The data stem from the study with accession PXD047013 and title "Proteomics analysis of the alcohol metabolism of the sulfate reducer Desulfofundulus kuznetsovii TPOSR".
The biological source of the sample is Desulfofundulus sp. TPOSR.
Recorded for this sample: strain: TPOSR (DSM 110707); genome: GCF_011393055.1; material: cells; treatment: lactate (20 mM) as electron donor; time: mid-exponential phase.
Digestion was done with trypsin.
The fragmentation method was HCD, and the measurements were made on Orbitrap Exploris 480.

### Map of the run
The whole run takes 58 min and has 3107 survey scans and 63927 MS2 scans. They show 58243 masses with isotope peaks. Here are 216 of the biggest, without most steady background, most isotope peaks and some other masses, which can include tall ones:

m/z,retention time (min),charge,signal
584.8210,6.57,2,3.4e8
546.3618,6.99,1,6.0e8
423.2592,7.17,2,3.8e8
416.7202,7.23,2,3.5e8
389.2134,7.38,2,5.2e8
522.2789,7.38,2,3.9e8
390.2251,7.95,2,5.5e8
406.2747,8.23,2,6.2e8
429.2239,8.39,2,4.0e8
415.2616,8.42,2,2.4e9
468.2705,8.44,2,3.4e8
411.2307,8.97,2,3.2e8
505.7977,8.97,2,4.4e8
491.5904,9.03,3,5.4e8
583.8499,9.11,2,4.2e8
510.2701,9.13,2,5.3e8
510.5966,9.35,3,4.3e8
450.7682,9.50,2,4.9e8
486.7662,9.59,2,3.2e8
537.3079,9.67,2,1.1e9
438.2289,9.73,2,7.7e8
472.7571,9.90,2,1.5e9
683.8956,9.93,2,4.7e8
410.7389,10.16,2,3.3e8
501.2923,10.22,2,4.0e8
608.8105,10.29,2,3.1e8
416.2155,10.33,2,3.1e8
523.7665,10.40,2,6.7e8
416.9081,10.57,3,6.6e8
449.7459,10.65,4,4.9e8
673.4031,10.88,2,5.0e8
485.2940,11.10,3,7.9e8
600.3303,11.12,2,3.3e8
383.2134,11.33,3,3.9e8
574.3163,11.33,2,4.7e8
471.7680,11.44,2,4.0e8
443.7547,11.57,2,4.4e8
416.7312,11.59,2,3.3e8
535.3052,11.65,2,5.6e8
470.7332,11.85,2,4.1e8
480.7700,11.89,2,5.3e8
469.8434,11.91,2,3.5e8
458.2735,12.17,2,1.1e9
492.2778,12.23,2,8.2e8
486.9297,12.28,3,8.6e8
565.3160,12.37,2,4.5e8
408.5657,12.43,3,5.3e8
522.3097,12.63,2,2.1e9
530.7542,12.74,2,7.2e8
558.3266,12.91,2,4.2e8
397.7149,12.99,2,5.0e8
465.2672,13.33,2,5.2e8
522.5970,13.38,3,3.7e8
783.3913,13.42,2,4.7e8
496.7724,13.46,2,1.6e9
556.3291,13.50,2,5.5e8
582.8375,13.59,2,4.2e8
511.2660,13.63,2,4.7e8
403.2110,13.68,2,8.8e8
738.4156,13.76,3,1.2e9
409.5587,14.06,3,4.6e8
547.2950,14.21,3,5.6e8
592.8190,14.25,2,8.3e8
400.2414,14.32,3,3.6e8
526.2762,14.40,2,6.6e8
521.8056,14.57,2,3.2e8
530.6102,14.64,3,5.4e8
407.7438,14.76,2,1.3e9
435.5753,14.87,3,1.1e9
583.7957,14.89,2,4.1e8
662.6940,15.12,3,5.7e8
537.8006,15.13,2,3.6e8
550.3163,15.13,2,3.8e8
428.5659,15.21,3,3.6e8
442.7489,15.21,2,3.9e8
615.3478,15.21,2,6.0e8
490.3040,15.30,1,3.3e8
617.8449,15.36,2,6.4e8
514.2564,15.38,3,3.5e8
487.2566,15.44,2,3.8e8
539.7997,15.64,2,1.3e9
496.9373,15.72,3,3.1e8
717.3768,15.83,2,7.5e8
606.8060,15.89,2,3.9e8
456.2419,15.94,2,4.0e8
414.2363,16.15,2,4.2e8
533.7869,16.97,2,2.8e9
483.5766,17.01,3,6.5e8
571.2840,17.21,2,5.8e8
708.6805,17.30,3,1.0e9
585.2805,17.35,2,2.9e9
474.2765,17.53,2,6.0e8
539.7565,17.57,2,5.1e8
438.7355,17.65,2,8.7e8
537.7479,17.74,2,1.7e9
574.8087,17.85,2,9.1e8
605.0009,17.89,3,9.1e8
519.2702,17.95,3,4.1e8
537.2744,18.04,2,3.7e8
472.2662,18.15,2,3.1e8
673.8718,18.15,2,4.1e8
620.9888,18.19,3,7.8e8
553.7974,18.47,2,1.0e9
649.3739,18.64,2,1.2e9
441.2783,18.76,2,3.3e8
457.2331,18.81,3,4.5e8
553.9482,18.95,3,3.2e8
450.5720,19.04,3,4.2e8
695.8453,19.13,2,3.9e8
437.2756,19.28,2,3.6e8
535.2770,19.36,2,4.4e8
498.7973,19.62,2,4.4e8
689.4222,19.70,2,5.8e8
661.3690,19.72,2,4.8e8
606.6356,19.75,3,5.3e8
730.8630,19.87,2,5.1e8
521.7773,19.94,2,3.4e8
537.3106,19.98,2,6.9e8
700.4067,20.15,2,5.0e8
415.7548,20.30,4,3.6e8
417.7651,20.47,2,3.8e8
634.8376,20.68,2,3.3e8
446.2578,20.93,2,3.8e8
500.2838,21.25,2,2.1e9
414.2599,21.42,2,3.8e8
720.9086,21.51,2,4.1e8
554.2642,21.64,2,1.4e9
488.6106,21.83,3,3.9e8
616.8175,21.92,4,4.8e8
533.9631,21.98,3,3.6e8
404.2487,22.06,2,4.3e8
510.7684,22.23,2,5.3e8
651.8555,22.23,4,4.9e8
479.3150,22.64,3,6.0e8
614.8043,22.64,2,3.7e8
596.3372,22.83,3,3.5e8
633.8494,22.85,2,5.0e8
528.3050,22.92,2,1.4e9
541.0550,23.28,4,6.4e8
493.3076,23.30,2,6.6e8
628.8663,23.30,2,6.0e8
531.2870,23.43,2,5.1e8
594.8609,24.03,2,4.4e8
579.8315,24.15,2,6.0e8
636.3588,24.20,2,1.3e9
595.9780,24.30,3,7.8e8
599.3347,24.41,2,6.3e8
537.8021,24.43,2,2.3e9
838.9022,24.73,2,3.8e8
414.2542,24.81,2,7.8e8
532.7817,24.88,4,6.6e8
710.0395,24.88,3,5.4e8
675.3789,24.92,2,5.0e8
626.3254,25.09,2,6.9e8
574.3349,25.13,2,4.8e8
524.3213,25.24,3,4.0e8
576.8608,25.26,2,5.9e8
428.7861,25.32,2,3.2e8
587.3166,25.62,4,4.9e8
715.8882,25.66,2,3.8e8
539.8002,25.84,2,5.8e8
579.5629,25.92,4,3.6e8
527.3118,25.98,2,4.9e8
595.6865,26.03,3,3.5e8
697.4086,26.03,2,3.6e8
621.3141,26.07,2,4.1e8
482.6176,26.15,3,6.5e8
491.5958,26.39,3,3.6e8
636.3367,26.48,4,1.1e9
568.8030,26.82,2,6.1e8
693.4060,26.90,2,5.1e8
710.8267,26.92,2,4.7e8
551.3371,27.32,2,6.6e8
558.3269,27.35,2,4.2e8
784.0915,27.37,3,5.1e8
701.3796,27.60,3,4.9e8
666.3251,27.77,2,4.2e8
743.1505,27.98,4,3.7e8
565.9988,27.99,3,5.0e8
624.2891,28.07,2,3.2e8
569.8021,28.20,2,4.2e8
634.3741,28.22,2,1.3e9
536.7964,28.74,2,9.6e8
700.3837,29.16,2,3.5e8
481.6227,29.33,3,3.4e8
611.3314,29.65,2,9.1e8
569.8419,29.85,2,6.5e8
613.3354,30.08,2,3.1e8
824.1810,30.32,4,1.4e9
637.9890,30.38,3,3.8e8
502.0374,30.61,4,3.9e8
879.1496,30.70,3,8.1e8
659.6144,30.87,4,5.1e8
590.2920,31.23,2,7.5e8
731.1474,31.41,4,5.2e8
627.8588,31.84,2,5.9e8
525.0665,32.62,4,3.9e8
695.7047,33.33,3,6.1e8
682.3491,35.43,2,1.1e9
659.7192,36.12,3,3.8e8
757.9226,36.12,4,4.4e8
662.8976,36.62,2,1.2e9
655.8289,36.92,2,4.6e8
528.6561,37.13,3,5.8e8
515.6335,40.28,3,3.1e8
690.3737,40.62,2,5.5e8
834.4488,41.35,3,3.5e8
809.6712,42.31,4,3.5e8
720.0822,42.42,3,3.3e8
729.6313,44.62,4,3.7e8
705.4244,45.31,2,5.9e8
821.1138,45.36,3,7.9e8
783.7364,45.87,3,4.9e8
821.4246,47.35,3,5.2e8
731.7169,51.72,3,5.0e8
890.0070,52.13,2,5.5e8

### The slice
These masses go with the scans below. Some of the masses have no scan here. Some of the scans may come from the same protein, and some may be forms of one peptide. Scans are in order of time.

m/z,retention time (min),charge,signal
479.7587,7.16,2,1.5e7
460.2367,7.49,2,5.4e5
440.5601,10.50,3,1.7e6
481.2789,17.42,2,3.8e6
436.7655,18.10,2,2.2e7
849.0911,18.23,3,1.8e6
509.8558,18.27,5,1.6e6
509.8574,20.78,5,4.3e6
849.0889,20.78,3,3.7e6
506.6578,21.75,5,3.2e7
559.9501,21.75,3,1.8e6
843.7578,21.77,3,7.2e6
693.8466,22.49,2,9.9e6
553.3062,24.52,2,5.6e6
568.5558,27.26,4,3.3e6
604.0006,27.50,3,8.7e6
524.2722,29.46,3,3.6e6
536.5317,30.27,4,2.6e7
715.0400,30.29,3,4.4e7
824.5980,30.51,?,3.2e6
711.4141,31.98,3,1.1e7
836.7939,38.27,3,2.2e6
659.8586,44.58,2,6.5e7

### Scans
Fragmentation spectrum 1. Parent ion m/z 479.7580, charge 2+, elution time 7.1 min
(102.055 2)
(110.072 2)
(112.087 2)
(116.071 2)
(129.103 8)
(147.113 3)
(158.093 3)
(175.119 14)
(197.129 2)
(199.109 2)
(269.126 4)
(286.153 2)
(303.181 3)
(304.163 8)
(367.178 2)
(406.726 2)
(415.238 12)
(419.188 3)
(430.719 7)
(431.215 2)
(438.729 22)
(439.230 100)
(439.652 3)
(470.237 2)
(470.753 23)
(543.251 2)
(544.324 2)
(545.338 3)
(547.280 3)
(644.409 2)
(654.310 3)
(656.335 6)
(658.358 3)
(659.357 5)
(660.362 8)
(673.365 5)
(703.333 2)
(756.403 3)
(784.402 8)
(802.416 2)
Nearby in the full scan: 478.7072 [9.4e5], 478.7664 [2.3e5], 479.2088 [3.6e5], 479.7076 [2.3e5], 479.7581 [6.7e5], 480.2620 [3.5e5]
Fragment annotation: 470.753 = precursor-H2O++, 175.119 = y1, 415.238 = y6++, 784.402 = b6, 656.335 = b5, 673.365 = y5, 269.126 = b2-NH3, 158.093 = y1-NH3, 303.181 = y2, 756.403 = a6, 102.055 = a1, 286.153 = b2, 112.087 = imm. R-NH3, 543.251 = b4, 544.324 = y4, 406.726 = y6-NH3++
Candidates: {"EREQLQR": "secure"}

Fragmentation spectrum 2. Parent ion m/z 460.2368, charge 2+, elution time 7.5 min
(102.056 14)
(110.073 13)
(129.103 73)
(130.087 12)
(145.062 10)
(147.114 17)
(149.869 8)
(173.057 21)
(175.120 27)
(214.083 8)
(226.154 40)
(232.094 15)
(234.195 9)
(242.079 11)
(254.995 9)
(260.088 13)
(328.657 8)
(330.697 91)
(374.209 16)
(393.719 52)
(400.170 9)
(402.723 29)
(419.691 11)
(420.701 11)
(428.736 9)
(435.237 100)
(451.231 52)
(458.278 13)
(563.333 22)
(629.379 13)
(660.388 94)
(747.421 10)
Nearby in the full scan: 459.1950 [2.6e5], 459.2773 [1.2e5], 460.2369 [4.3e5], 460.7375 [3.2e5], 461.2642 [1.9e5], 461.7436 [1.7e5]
Fragment annotation: 435.237 = y3, 660.388 = y5, 330.697 = y5++, 451.231 = precursor-H2O++, 393.719 = y7-H2O++, 226.154 = internal PK, 402.723 = y7++, 175.120 = y1, 563.333 = y4, 173.057 = b2, 374.209 = y6++, 232.094 = a3, 260.088 = b3, 242.079 = b3-H2O, 145.062 = a2, 747.421 = y6
Candidates: {"DGSPKPYR": "secure"}

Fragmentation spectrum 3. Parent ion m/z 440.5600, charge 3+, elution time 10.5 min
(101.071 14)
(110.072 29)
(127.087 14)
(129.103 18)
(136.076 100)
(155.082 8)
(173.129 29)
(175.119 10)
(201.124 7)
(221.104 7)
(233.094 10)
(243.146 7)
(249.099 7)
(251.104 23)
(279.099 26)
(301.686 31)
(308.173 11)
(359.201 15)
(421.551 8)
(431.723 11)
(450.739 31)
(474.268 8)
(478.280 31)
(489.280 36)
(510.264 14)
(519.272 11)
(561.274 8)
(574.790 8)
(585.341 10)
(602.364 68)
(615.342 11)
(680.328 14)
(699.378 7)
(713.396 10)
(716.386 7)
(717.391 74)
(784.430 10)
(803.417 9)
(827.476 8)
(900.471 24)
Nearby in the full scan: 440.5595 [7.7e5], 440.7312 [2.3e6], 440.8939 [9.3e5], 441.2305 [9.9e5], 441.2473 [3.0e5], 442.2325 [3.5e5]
Fragment annotation: 478.280 = y4, 450.739 = y8++, 110.072 = imm. H, 900.471 = y8, 127.087 = a2, 510.264 = y9-H2O++, 101.071 = imm. Q, 519.272 = y9++, 615.342 = y5, 308.173 = y5++, 175.119 = y1, 803.417 = y7, 574.790 = y10-NH3++, 155.082 = b2, 421.551 = y11+++, 716.386 = y6
Candidates: {"GPQHPSTHGVFR": "secure"}

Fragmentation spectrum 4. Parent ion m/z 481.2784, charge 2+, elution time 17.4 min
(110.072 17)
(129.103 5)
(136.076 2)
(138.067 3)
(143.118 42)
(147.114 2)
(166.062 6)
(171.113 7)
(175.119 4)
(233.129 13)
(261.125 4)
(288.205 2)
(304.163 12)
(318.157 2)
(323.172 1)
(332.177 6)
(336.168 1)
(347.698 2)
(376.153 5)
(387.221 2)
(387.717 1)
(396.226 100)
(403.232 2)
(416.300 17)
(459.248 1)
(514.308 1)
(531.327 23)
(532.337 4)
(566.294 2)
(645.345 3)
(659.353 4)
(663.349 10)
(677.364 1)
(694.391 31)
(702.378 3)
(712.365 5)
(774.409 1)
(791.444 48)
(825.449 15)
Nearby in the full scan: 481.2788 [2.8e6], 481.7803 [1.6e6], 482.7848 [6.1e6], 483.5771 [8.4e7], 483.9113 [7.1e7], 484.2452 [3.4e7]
Fragment annotation: 396.226 = y6++, 791.444 = y6, 143.118 = a2, 694.391 = y5, 531.327 = y4, 416.300 = y3, 233.129 = internal PY-CO, 171.113 = b2, 129.103 = y1-H2O, 376.153 = internal PYD, 261.125 = internal PY, 387.221 = y6-H2O++, 147.114 = y1, 136.076 = imm. Y, 347.698 = y5++, 387.717 = y6-NH3++, 677.364 = y5-NH3
Candidates: {"GIPYDLRK": "secure"}

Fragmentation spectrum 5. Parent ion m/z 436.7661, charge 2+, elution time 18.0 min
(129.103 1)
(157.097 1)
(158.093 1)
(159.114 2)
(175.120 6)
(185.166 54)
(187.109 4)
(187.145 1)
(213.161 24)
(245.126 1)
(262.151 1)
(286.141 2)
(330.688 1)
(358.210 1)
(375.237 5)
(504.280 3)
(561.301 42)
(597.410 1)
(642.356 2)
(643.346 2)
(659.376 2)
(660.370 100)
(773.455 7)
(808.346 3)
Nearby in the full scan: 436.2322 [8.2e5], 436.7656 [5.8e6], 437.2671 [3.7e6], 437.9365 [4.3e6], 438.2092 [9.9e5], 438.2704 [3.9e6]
Fragment annotation: 660.370 = y6, 185.166 = a2, 561.301 = y5, 213.161 = b2, 773.455 = y7, 175.120 = y1, 375.237 = y3, 504.280 = y4, 643.346 = y6-NH3, 286.141 = internal VGE, 642.356 = y6-H2O, 129.103 = internal VG-CO, 245.126 = y2-NH3, 330.688 = y6++, 157.097 = internal VG, 262.151 = y2, 358.210 = y3-NH3, 158.093 = y1-NH3
Candidates: {"VIVGELSR": "secure"}

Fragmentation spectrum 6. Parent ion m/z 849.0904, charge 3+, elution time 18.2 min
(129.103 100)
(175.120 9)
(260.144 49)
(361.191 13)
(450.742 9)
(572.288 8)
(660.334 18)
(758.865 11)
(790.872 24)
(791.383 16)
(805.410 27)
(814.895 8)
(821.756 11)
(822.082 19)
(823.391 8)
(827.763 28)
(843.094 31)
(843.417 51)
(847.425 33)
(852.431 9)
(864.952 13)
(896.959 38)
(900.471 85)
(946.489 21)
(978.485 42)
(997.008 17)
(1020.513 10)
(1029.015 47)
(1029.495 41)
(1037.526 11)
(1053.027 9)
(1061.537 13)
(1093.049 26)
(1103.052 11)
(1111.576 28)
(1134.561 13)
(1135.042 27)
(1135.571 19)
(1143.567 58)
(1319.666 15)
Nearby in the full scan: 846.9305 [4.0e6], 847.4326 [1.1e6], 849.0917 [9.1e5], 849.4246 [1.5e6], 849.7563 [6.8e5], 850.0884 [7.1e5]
Relative to scan 3, this peptide measures about 1225.59 Da heavier. Shared peaks include scan 3's y1, y8 and y8++.
Fragment annotation: 900.471 = y8, 1143.567 = y20++, 843.417 = precursor-NH3+++, 260.144 = b2, 1029.015 = y18++, 978.485 = y17++, 896.959 = y16++, 847.425 = y15++, 843.094 = precursor-H2O+++, 805.410 = y21+++, 1135.042 = y20-NH3++, 1093.049 = y19++, 790.872 = y14++, 946.489 = y17-CH4SO++, 660.334 = y12++, 997.008 = y18-CH4SO++, 1319.666 = y12, 864.952 = y16-CH4SO++, 1061.537 = b9-H2O, 1134.561 = y20-H2O++, 361.191 = b3, 1037.526 = y9, 1020.513 = y9-NH3, 450.742 = y8++, 175.120 = y1, 852.431 = b7, 814.895 = b14-NH3++, 572.288 = b5-H2O, 823.391 = b14++
Candidates: {"MKTQTYVLNM[Oxidation]GPQHPSTHGVFR": "secure"}

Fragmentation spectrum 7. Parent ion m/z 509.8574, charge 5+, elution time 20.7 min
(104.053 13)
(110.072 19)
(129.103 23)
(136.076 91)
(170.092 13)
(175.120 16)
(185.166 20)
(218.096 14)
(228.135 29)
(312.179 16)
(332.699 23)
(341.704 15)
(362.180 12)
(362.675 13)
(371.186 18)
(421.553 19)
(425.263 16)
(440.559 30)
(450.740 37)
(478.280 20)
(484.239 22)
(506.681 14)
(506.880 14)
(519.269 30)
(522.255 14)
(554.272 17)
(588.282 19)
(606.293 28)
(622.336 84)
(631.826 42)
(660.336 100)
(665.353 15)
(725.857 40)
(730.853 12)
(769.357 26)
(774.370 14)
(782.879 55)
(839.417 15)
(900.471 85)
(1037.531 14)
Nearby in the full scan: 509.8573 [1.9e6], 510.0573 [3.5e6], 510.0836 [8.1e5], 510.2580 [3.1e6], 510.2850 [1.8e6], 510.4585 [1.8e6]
The same neutral mass as scan 6, at another charge, but 3 min later. A modification may sit on another residue here, which would move the fragments between the two sites. Recurring here: that scan's y1, y8, y8++, y9 and y12++.
Fragment annotation: 660.336 = y12++, 136.076 = imm. Y, 900.471 = y8, 782.879 = y14++, 631.826 = y11++, 725.857 = y13++, 450.740 = y8++, 519.269 = y9++, 440.559 = y12+++, 228.135 = internal LN, 606.293 = b5, 769.357 = b6, 484.239 = y13+++, 478.280 = y4, 588.282 = b5-H2O, 421.553 = y11+++, 110.072 = imm. H, 175.120 = y1, 839.417 = y15++, 522.255 = y14+++, 1037.531 = y9, 774.370 = y14-NH3++, 104.053 = imm. M
Candidates: {"M[Oxidation]KTQTYVLNMGPQHPSTHGVFR": "secure"}

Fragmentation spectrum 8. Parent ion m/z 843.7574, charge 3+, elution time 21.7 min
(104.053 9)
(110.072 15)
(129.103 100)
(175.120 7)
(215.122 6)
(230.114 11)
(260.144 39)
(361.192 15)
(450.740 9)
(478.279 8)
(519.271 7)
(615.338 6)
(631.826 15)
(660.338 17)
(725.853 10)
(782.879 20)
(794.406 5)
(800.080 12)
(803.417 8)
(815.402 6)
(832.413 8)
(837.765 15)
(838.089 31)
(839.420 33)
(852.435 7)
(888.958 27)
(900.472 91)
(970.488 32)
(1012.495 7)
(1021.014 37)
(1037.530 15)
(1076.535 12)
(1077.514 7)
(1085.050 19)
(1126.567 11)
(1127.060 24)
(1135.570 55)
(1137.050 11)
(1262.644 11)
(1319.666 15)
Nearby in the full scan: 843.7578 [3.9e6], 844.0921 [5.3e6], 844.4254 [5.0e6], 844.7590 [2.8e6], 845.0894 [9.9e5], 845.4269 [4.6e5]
Against scan 6, this peptide measures about 16.00 Da lighter. Recurring here: that scan's b3, b7, y1, y8, y8++, y9, y12 and y12++. Shifted by that mass, divided by the ion's charge: that scan's b14++ to 815.402, y14++ to 782.879, y15++ to 839.420, y16++ to 888.958, y17++ to 970.488.
Fragment annotation: 900.472 = y8, 1135.570 = y20++, 260.144 = b2, 1021.014 = y18++, 839.420 = y15++, 970.488 = y17++, 838.089 = precursor-NH3+++, 888.958 = y16++, 1127.060 = y20-NH3++, 782.879 = y14++, 1085.050 = y19++, 660.338 = y12++, 361.192 = b3, 1319.666 = y12, 1037.530 = y9, 110.072 = imm. H, 631.826 = y11++, 800.080 = y21+++, 1076.535 = y19-NH3++, 1126.567 = y20-H2O++, 230.114 = internal TQ, 1262.644 = y11, 725.853 = y13++, 450.740 = y8++, 104.053 = imm. M, 803.417 = y7, 478.279 = y4, 519.271 = y9++, 1012.495 = y18-NH3++, 175.120 = y1, 852.435 = b7, 615.338 = y5, 815.402 = b14++
Candidates: {"MKTQTYVLNMGPQHPSTHGVFR": "secure"}

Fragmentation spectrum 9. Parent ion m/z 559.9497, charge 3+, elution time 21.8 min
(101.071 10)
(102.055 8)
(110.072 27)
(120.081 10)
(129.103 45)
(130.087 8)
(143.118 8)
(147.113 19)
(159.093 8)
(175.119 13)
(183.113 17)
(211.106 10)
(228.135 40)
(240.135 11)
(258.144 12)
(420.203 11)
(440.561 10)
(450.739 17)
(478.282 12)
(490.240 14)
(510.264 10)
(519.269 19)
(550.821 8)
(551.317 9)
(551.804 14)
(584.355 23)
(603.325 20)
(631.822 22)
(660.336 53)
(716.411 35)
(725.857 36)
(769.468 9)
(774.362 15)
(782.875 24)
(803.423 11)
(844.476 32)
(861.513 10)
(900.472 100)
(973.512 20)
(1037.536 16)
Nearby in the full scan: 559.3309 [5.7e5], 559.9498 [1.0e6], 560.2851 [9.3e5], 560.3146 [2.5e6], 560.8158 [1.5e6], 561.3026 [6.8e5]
Against scan 3, this peptide measures about 358.17 Da heavier. The peaks in common include scan 3's y1, y4, y7, y8, y8++ and y9++.
Fragment annotation: 900.472 = y8, 660.336 = y12++, 228.135 = b2, 725.857 = y13++, 110.072 = imm. H, 782.875 = y14++, 631.822 = y11++, 519.269 = y9++, 450.739 = y8++, 1037.536 = y9, 774.362 = y14-NH3++, 175.119 = y1, 478.282 = y4, 420.203 = internal GPQH, 803.423 = y7, 211.106 = b2-NH3, 120.081 = imm. F, 440.561 = y12+++, 101.071 = imm. Q, 510.264 = y9-H2O++
Candidates: {"LNMGPQHPSTHGVFR": "secure"}

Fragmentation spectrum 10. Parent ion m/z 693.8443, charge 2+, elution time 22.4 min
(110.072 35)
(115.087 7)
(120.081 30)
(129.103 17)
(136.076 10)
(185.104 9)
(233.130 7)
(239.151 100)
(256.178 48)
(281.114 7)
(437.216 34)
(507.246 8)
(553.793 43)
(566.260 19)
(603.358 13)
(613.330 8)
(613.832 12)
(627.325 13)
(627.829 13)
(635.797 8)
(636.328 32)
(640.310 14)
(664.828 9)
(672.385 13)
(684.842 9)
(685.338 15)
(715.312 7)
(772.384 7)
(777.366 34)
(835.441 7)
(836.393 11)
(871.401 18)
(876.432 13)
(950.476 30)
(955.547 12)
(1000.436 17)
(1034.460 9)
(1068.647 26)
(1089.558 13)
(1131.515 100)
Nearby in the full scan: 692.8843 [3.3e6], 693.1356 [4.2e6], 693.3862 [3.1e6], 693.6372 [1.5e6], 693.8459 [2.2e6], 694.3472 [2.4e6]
Fragment annotation: 239.151 = b2-NH3, 1131.515 = y9, 256.178 = b2, 553.793 = b9++, 437.216 = y3, 120.081 = imm. F, 950.476 = b8, 566.260 = y9++, 871.401 = y7, 685.338 = precursor-NH3++, 672.385 = b6, 627.829 = b10++ iso1, 1089.558 = b9-NH3, 627.325 = b10++, 136.076 = imm. Y, 684.842 = precursor-H2O++, 1034.460 = y8, 635.797 = y10-NH3++, 835.441 = b7, 281.114 = y2, 715.312 = y5
Candidates: {"VRPYGVYDRFD": "secure"}

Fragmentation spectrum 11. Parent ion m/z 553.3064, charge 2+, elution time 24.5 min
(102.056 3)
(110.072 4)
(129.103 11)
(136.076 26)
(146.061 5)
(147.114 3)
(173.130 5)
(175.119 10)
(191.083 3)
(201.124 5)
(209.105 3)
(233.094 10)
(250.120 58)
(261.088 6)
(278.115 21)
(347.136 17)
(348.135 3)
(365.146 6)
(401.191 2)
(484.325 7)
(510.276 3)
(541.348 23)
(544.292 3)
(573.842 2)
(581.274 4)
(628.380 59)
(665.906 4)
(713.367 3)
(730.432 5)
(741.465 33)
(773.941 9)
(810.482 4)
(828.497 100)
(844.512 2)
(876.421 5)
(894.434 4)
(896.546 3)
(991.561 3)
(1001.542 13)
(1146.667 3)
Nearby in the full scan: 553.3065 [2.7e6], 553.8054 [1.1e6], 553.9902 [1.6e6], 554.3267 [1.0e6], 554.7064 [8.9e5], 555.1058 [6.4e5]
Fragment annotation: 828.497 = y8, 628.380 = y6, 250.120 = a2, 741.465 = y7, 136.076 = imm. Y, 541.348 = y5, 278.115 = b2, 347.136 = b3-H2O, 175.119 = y1, 484.325 = y4, 365.146 = b3, 261.088 = b2-NH3, 173.130 = internal SL-CO, 201.124 = internal SL, 810.482 = y8-H2O, 991.561 = y9
Candidates: {"NYSLSGPVLR": "secure"}

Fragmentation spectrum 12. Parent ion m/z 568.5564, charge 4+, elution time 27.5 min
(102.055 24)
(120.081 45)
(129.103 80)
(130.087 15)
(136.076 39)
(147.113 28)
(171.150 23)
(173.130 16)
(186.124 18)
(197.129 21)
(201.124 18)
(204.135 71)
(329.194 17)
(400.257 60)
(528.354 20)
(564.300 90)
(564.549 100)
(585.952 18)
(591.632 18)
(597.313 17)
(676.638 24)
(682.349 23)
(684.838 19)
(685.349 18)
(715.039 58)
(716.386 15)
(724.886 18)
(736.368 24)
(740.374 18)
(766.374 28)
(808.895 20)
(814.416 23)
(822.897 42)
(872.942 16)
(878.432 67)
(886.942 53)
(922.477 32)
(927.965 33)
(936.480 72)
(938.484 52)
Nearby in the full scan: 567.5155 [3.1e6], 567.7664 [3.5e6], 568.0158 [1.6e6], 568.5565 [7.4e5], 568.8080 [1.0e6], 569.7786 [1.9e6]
Fragment annotation: 564.549 = precursor-NH3++++ iso1, 564.300 = precursor-NH3++++, 129.103 = y1-H2O, 936.480 = b15++, 204.135 = y2, 878.432 = b14-NH3++, 400.257 = y4, 715.039 = y18+++, 886.942 = b14++, 120.081 = imm. F, 136.076 = imm. Y, 927.965 = b15-NH3++, 147.113 = y1, 736.368 = y12++, 102.055 = imm. E, 814.416 = y14++, 197.129 = internal VP, 740.374 = b12-NH3++, 591.632 = b14+++, 186.124 = y2-H2O, 130.087 = y1-NH3
Candidates: {"KVRPYGVYDRFDFEVPVGK": "probable"}

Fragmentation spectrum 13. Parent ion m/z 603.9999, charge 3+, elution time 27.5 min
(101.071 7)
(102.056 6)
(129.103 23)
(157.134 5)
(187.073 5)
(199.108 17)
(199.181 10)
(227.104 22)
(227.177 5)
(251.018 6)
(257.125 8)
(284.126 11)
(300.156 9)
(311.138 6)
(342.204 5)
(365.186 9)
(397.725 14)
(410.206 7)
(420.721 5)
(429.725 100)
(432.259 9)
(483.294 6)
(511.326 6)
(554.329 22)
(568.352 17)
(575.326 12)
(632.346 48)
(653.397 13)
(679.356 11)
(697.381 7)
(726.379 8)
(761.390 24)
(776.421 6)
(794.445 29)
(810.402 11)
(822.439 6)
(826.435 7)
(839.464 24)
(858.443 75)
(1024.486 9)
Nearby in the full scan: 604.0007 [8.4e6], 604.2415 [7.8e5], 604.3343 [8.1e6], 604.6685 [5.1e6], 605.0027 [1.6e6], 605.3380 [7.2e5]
Fragment annotation: 429.725 = y8++, 858.443 = y8, 632.346 = y6, 794.445 = y8-CH4SO, 839.464 = b8, 761.390 = y7, 129.103 = y1-H2O, 554.329 = b5, 227.104 = internal PE, 199.108 = internal PE-CO, 397.725 = y8-CH4SO++, 653.397 = b6, 575.326 = y5, 284.126 = internal PEG, 199.181 = a2, 300.156 = internal AVE, 365.186 = y3, 257.125 = internal QQ, 101.071 = imm. Q, 102.056 = imm. E, 511.326 = y5-CH4SO, 483.294 = b4, 822.439 = b8-NH3, 420.721 = y8-H2O++, 227.177 = b2, 187.073 = internal EG
Candidates: {"IIQQAVEGLPEGPIM[Oxidation]AK": "secure"}

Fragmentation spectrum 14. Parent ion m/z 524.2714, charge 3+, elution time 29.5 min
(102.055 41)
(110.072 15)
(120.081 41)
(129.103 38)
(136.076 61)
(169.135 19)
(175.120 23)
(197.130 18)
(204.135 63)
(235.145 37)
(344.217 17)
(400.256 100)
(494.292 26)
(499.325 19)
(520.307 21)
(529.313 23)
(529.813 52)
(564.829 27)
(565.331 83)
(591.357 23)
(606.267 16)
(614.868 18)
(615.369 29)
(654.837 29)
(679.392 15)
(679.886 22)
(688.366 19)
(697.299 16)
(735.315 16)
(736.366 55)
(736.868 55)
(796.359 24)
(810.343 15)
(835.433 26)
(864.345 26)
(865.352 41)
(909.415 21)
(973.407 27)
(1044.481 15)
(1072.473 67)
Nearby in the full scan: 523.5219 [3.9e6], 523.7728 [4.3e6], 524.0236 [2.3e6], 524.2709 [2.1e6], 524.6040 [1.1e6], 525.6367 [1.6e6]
Compared with scan 12, the neutral mass is about 700.40 Da lighter. Shared peaks include that scan's y2, y4 and y12++.
Fragment annotation: 400.256 = y4, 1072.473 = b8, 204.135 = y2, 136.076 = imm. Y, 736.868 = y12++ iso1, 736.366 = y12++, 102.055 = imm. E, 120.081 = imm. F, 129.103 = y1-H2O, 235.145 = a2, 654.837 = y11++, 796.359 = b6, 499.325 = y5, 1044.481 = a8
Candidates: {"VYDRFDFEVPVGK": "secure"}

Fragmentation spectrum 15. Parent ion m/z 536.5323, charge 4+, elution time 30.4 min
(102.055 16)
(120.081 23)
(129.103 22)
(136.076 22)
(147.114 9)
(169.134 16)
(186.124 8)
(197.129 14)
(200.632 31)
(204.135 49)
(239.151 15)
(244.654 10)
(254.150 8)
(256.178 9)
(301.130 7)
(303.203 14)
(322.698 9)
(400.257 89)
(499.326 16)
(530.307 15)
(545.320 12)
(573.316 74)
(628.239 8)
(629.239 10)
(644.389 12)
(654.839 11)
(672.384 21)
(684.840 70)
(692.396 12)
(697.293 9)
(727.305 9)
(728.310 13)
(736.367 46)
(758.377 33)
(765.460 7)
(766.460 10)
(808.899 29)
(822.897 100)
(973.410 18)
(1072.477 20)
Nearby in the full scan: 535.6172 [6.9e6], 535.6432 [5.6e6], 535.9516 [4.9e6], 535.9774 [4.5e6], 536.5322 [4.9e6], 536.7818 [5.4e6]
Relative to scan 12, this peptide measures about 128.10 Da lighter. The peaks in common include scan 12's y1, y2, y4 and y12++. Moved by the same mass, divided by the ion's charge: that scan's b14++ to 822.897 (b13++ here).
Fragment annotation: 822.897 = b13++, 400.257 = y4, 573.316 = b5, 684.840 = b11++, 204.135 = y2, 736.367 = y12++, 758.377 = b12++, 200.632 = y4++, 120.081 = imm. F, 136.076 = imm. Y, 129.103 = y1-H2O, 672.384 = b6, 169.134 = internal VP-CO, 102.055 = imm. E, 499.326 = y5, 239.151 = b2-NH3, 303.203 = y3, 197.129 = internal VP, 545.320 = a5, 644.389 = a6, 654.839 = y11++, 147.114 = y1, 256.178 = b2, 186.124 = y2-H2O, 254.150 = internal PVG
Candidates: {"VRPYGVYDRFDFEVPVGK": "secure"}

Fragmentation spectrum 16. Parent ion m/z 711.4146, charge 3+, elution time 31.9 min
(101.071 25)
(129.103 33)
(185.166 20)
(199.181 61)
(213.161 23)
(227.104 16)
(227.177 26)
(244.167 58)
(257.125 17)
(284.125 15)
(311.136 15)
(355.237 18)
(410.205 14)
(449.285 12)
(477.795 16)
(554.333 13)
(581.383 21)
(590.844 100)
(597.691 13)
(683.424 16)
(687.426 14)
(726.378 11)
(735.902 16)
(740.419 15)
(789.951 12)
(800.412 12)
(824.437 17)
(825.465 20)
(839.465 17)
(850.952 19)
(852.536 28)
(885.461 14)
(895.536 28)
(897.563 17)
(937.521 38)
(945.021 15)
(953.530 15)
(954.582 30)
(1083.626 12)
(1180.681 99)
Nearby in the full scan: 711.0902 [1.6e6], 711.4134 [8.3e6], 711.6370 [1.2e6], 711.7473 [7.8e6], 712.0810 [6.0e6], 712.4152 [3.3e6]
Against scan 13, the neutral mass is about 322.24 Da heavier. Recurring here: that scan's b2, b5 and b8. Shifted by that mass: that scan's y3 to 687.426 (y6 here), y5 to 897.563 (y8 here), y6 to 954.582 (y9 here), y7 to 1083.626 (y10 here), y8 to 1180.681 (y11 here).
Fragment annotation: 590.844 = y11++, 1180.681 = y11, 199.181 = a2, 244.167 = y2, 129.103 = y1-H2O, 954.582 = y9, 227.177 = b2, 101.071 = imm. Q, 825.465 = y16++, 355.237 = b3, 897.563 = y8, 257.125 = internal QQ, 839.465 = b8, 227.104 = internal PE, 477.795 = y9++, 740.419 = y14++, 953.530 = y18++, 284.125 = internal PEG, 687.426 = y6, 554.333 = b5, 449.285 = y8++, 789.951 = y15++, 1083.626 = y10
Candidates: {"IIQQAVEGLPEGPIMAKIPK": "secure"}

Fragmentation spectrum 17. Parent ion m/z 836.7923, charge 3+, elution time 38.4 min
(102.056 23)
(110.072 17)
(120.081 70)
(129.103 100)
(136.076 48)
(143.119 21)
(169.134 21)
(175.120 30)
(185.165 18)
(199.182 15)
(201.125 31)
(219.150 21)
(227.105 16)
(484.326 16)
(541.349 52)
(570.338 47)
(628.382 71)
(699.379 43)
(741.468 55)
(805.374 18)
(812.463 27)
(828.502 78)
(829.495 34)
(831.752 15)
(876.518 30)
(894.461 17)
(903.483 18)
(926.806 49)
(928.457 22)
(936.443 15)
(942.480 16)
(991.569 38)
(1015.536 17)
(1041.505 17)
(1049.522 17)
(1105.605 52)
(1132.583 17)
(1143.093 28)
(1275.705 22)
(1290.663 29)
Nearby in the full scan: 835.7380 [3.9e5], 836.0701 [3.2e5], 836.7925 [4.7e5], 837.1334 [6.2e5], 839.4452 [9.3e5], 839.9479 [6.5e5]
Compared with scan 11, the neutral mass is about 1402.76 Da heavier. The peaks in common include that scan's y1, y4, y5, y6, y7, y8 and y9.
Fragment annotation: 828.502 = y8, 628.382 = y6, 741.468 = y7, 1105.605 = y10, 541.349 = y5, 136.076 = imm. Y, 991.569 = y9, 201.125 = internal SL, 175.120 = y1, 876.518 = b8, 1290.663 = b12, 102.056 = imm. E, 1275.705 = y12, 484.326 = y4, 227.105 = internal PE
Candidates: {"TKYVGIITPEMGINYSLSGPVLR": "secure"}

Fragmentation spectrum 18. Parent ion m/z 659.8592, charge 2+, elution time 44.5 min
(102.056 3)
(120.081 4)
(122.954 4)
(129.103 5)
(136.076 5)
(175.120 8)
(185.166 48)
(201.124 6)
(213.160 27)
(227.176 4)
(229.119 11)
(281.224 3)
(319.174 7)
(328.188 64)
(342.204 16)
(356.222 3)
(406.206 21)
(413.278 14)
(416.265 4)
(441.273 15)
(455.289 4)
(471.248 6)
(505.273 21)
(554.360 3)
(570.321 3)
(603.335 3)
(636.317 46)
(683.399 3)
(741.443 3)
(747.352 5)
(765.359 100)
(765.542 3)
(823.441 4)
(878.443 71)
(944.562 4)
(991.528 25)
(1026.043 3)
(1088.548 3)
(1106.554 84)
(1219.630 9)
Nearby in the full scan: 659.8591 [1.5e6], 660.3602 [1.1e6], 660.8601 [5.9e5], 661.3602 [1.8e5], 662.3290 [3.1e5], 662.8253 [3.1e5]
Fragment annotation: 765.359 = y7, 1106.554 = y10, 878.443 = y8, 328.188 = b3, 185.166 = a2, 636.317 = y6, 213.160 = b2, 991.528 = y9, 505.273 = y5, 406.206 = y4, 342.204 = internal LDL, 441.273 = b4, 413.278 = a4, 229.119 = internal LD, 1219.630 = y11, 175.120 = y1, 319.174 = y3, 471.248 = internal DLLE, 201.124 = internal LD-CO, 747.352 = y7-H2O, 227.176 = internal LL, 455.289 = internal LDLL, 554.360 = b5, 102.056 = imm. E, 1088.548 = y10-H2O, 356.222 = internal LLE, 683.399 = b6
Candidates: {"VLDLLEMVSGSR": "secure"}

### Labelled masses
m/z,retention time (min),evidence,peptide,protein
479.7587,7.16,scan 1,EREQLQR,"Transcriptional regulator, TetR family (A0A1M6CQX2)"
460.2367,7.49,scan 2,DGSPKPYR,nuoD
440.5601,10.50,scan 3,GPQHPSTHGVFR,nuoD
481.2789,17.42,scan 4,GIPYDLRK,nuoD
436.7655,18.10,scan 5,VIVGELSR,nuoD
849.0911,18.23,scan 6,MKTQTYVLNM[Oxidation]GPQHPSTHGVFR,nuoD
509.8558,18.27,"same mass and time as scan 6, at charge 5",MKTQTYVLNM[Oxidation]GPQHPSTHGVFR,nuoD
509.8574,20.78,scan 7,M[Oxidation]KTQTYVLNMGPQHPSTHGVFR,nuoD
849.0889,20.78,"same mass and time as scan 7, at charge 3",M[Oxidation]KTQTYVLNMGPQHPSTHGVFR,nuoD
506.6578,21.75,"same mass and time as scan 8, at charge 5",MKTQTYVLNMGPQHPSTHGVFR,nuoD
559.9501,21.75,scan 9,LNMGPQHPSTHGVFR,nuoD
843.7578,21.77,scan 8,MKTQTYVLNMGPQHPSTHGVFR,nuoD
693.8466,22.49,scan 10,VRPYGVYDRFD,nuoD
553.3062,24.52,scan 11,NYSLSGPVLR,nuoD
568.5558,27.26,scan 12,KVRPYGVYDRFDFEVPVGK,nuoD
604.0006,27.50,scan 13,IIQQAVEGLPEGPIM[Oxidation]AK,nuoD
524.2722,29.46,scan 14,VYDRFDFEVPVGK,nuoD
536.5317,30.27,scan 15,VRPYGVYDRFDFEVPVGK,nuoD
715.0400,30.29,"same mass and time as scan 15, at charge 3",VRPYGVYDRFDFEVPVGK,nuoD
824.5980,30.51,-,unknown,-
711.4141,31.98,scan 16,IIQQAVEGLPEGPIMAKIPK,nuoD
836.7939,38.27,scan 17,TKYVGIITPEMGINYSLSGPVLR,nuoD
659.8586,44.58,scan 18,VLDLLEMVSGSR,nuoD

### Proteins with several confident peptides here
- Scans 2, 3, 4, 5, 6, 7, 8, 9, 10, 11, 12, 13, 14, 15, 16, 17 and 18: 15 peptides of NADH-quinone oxidoreductase subunit D (nuoD, A0A1M6KVT4, Desulfofundulus thermosubterraneus). These scans cover residues 1-22, 98-105, 136-147, 198-220, 223-248, 269-288 and 315-322 of its 364 residues.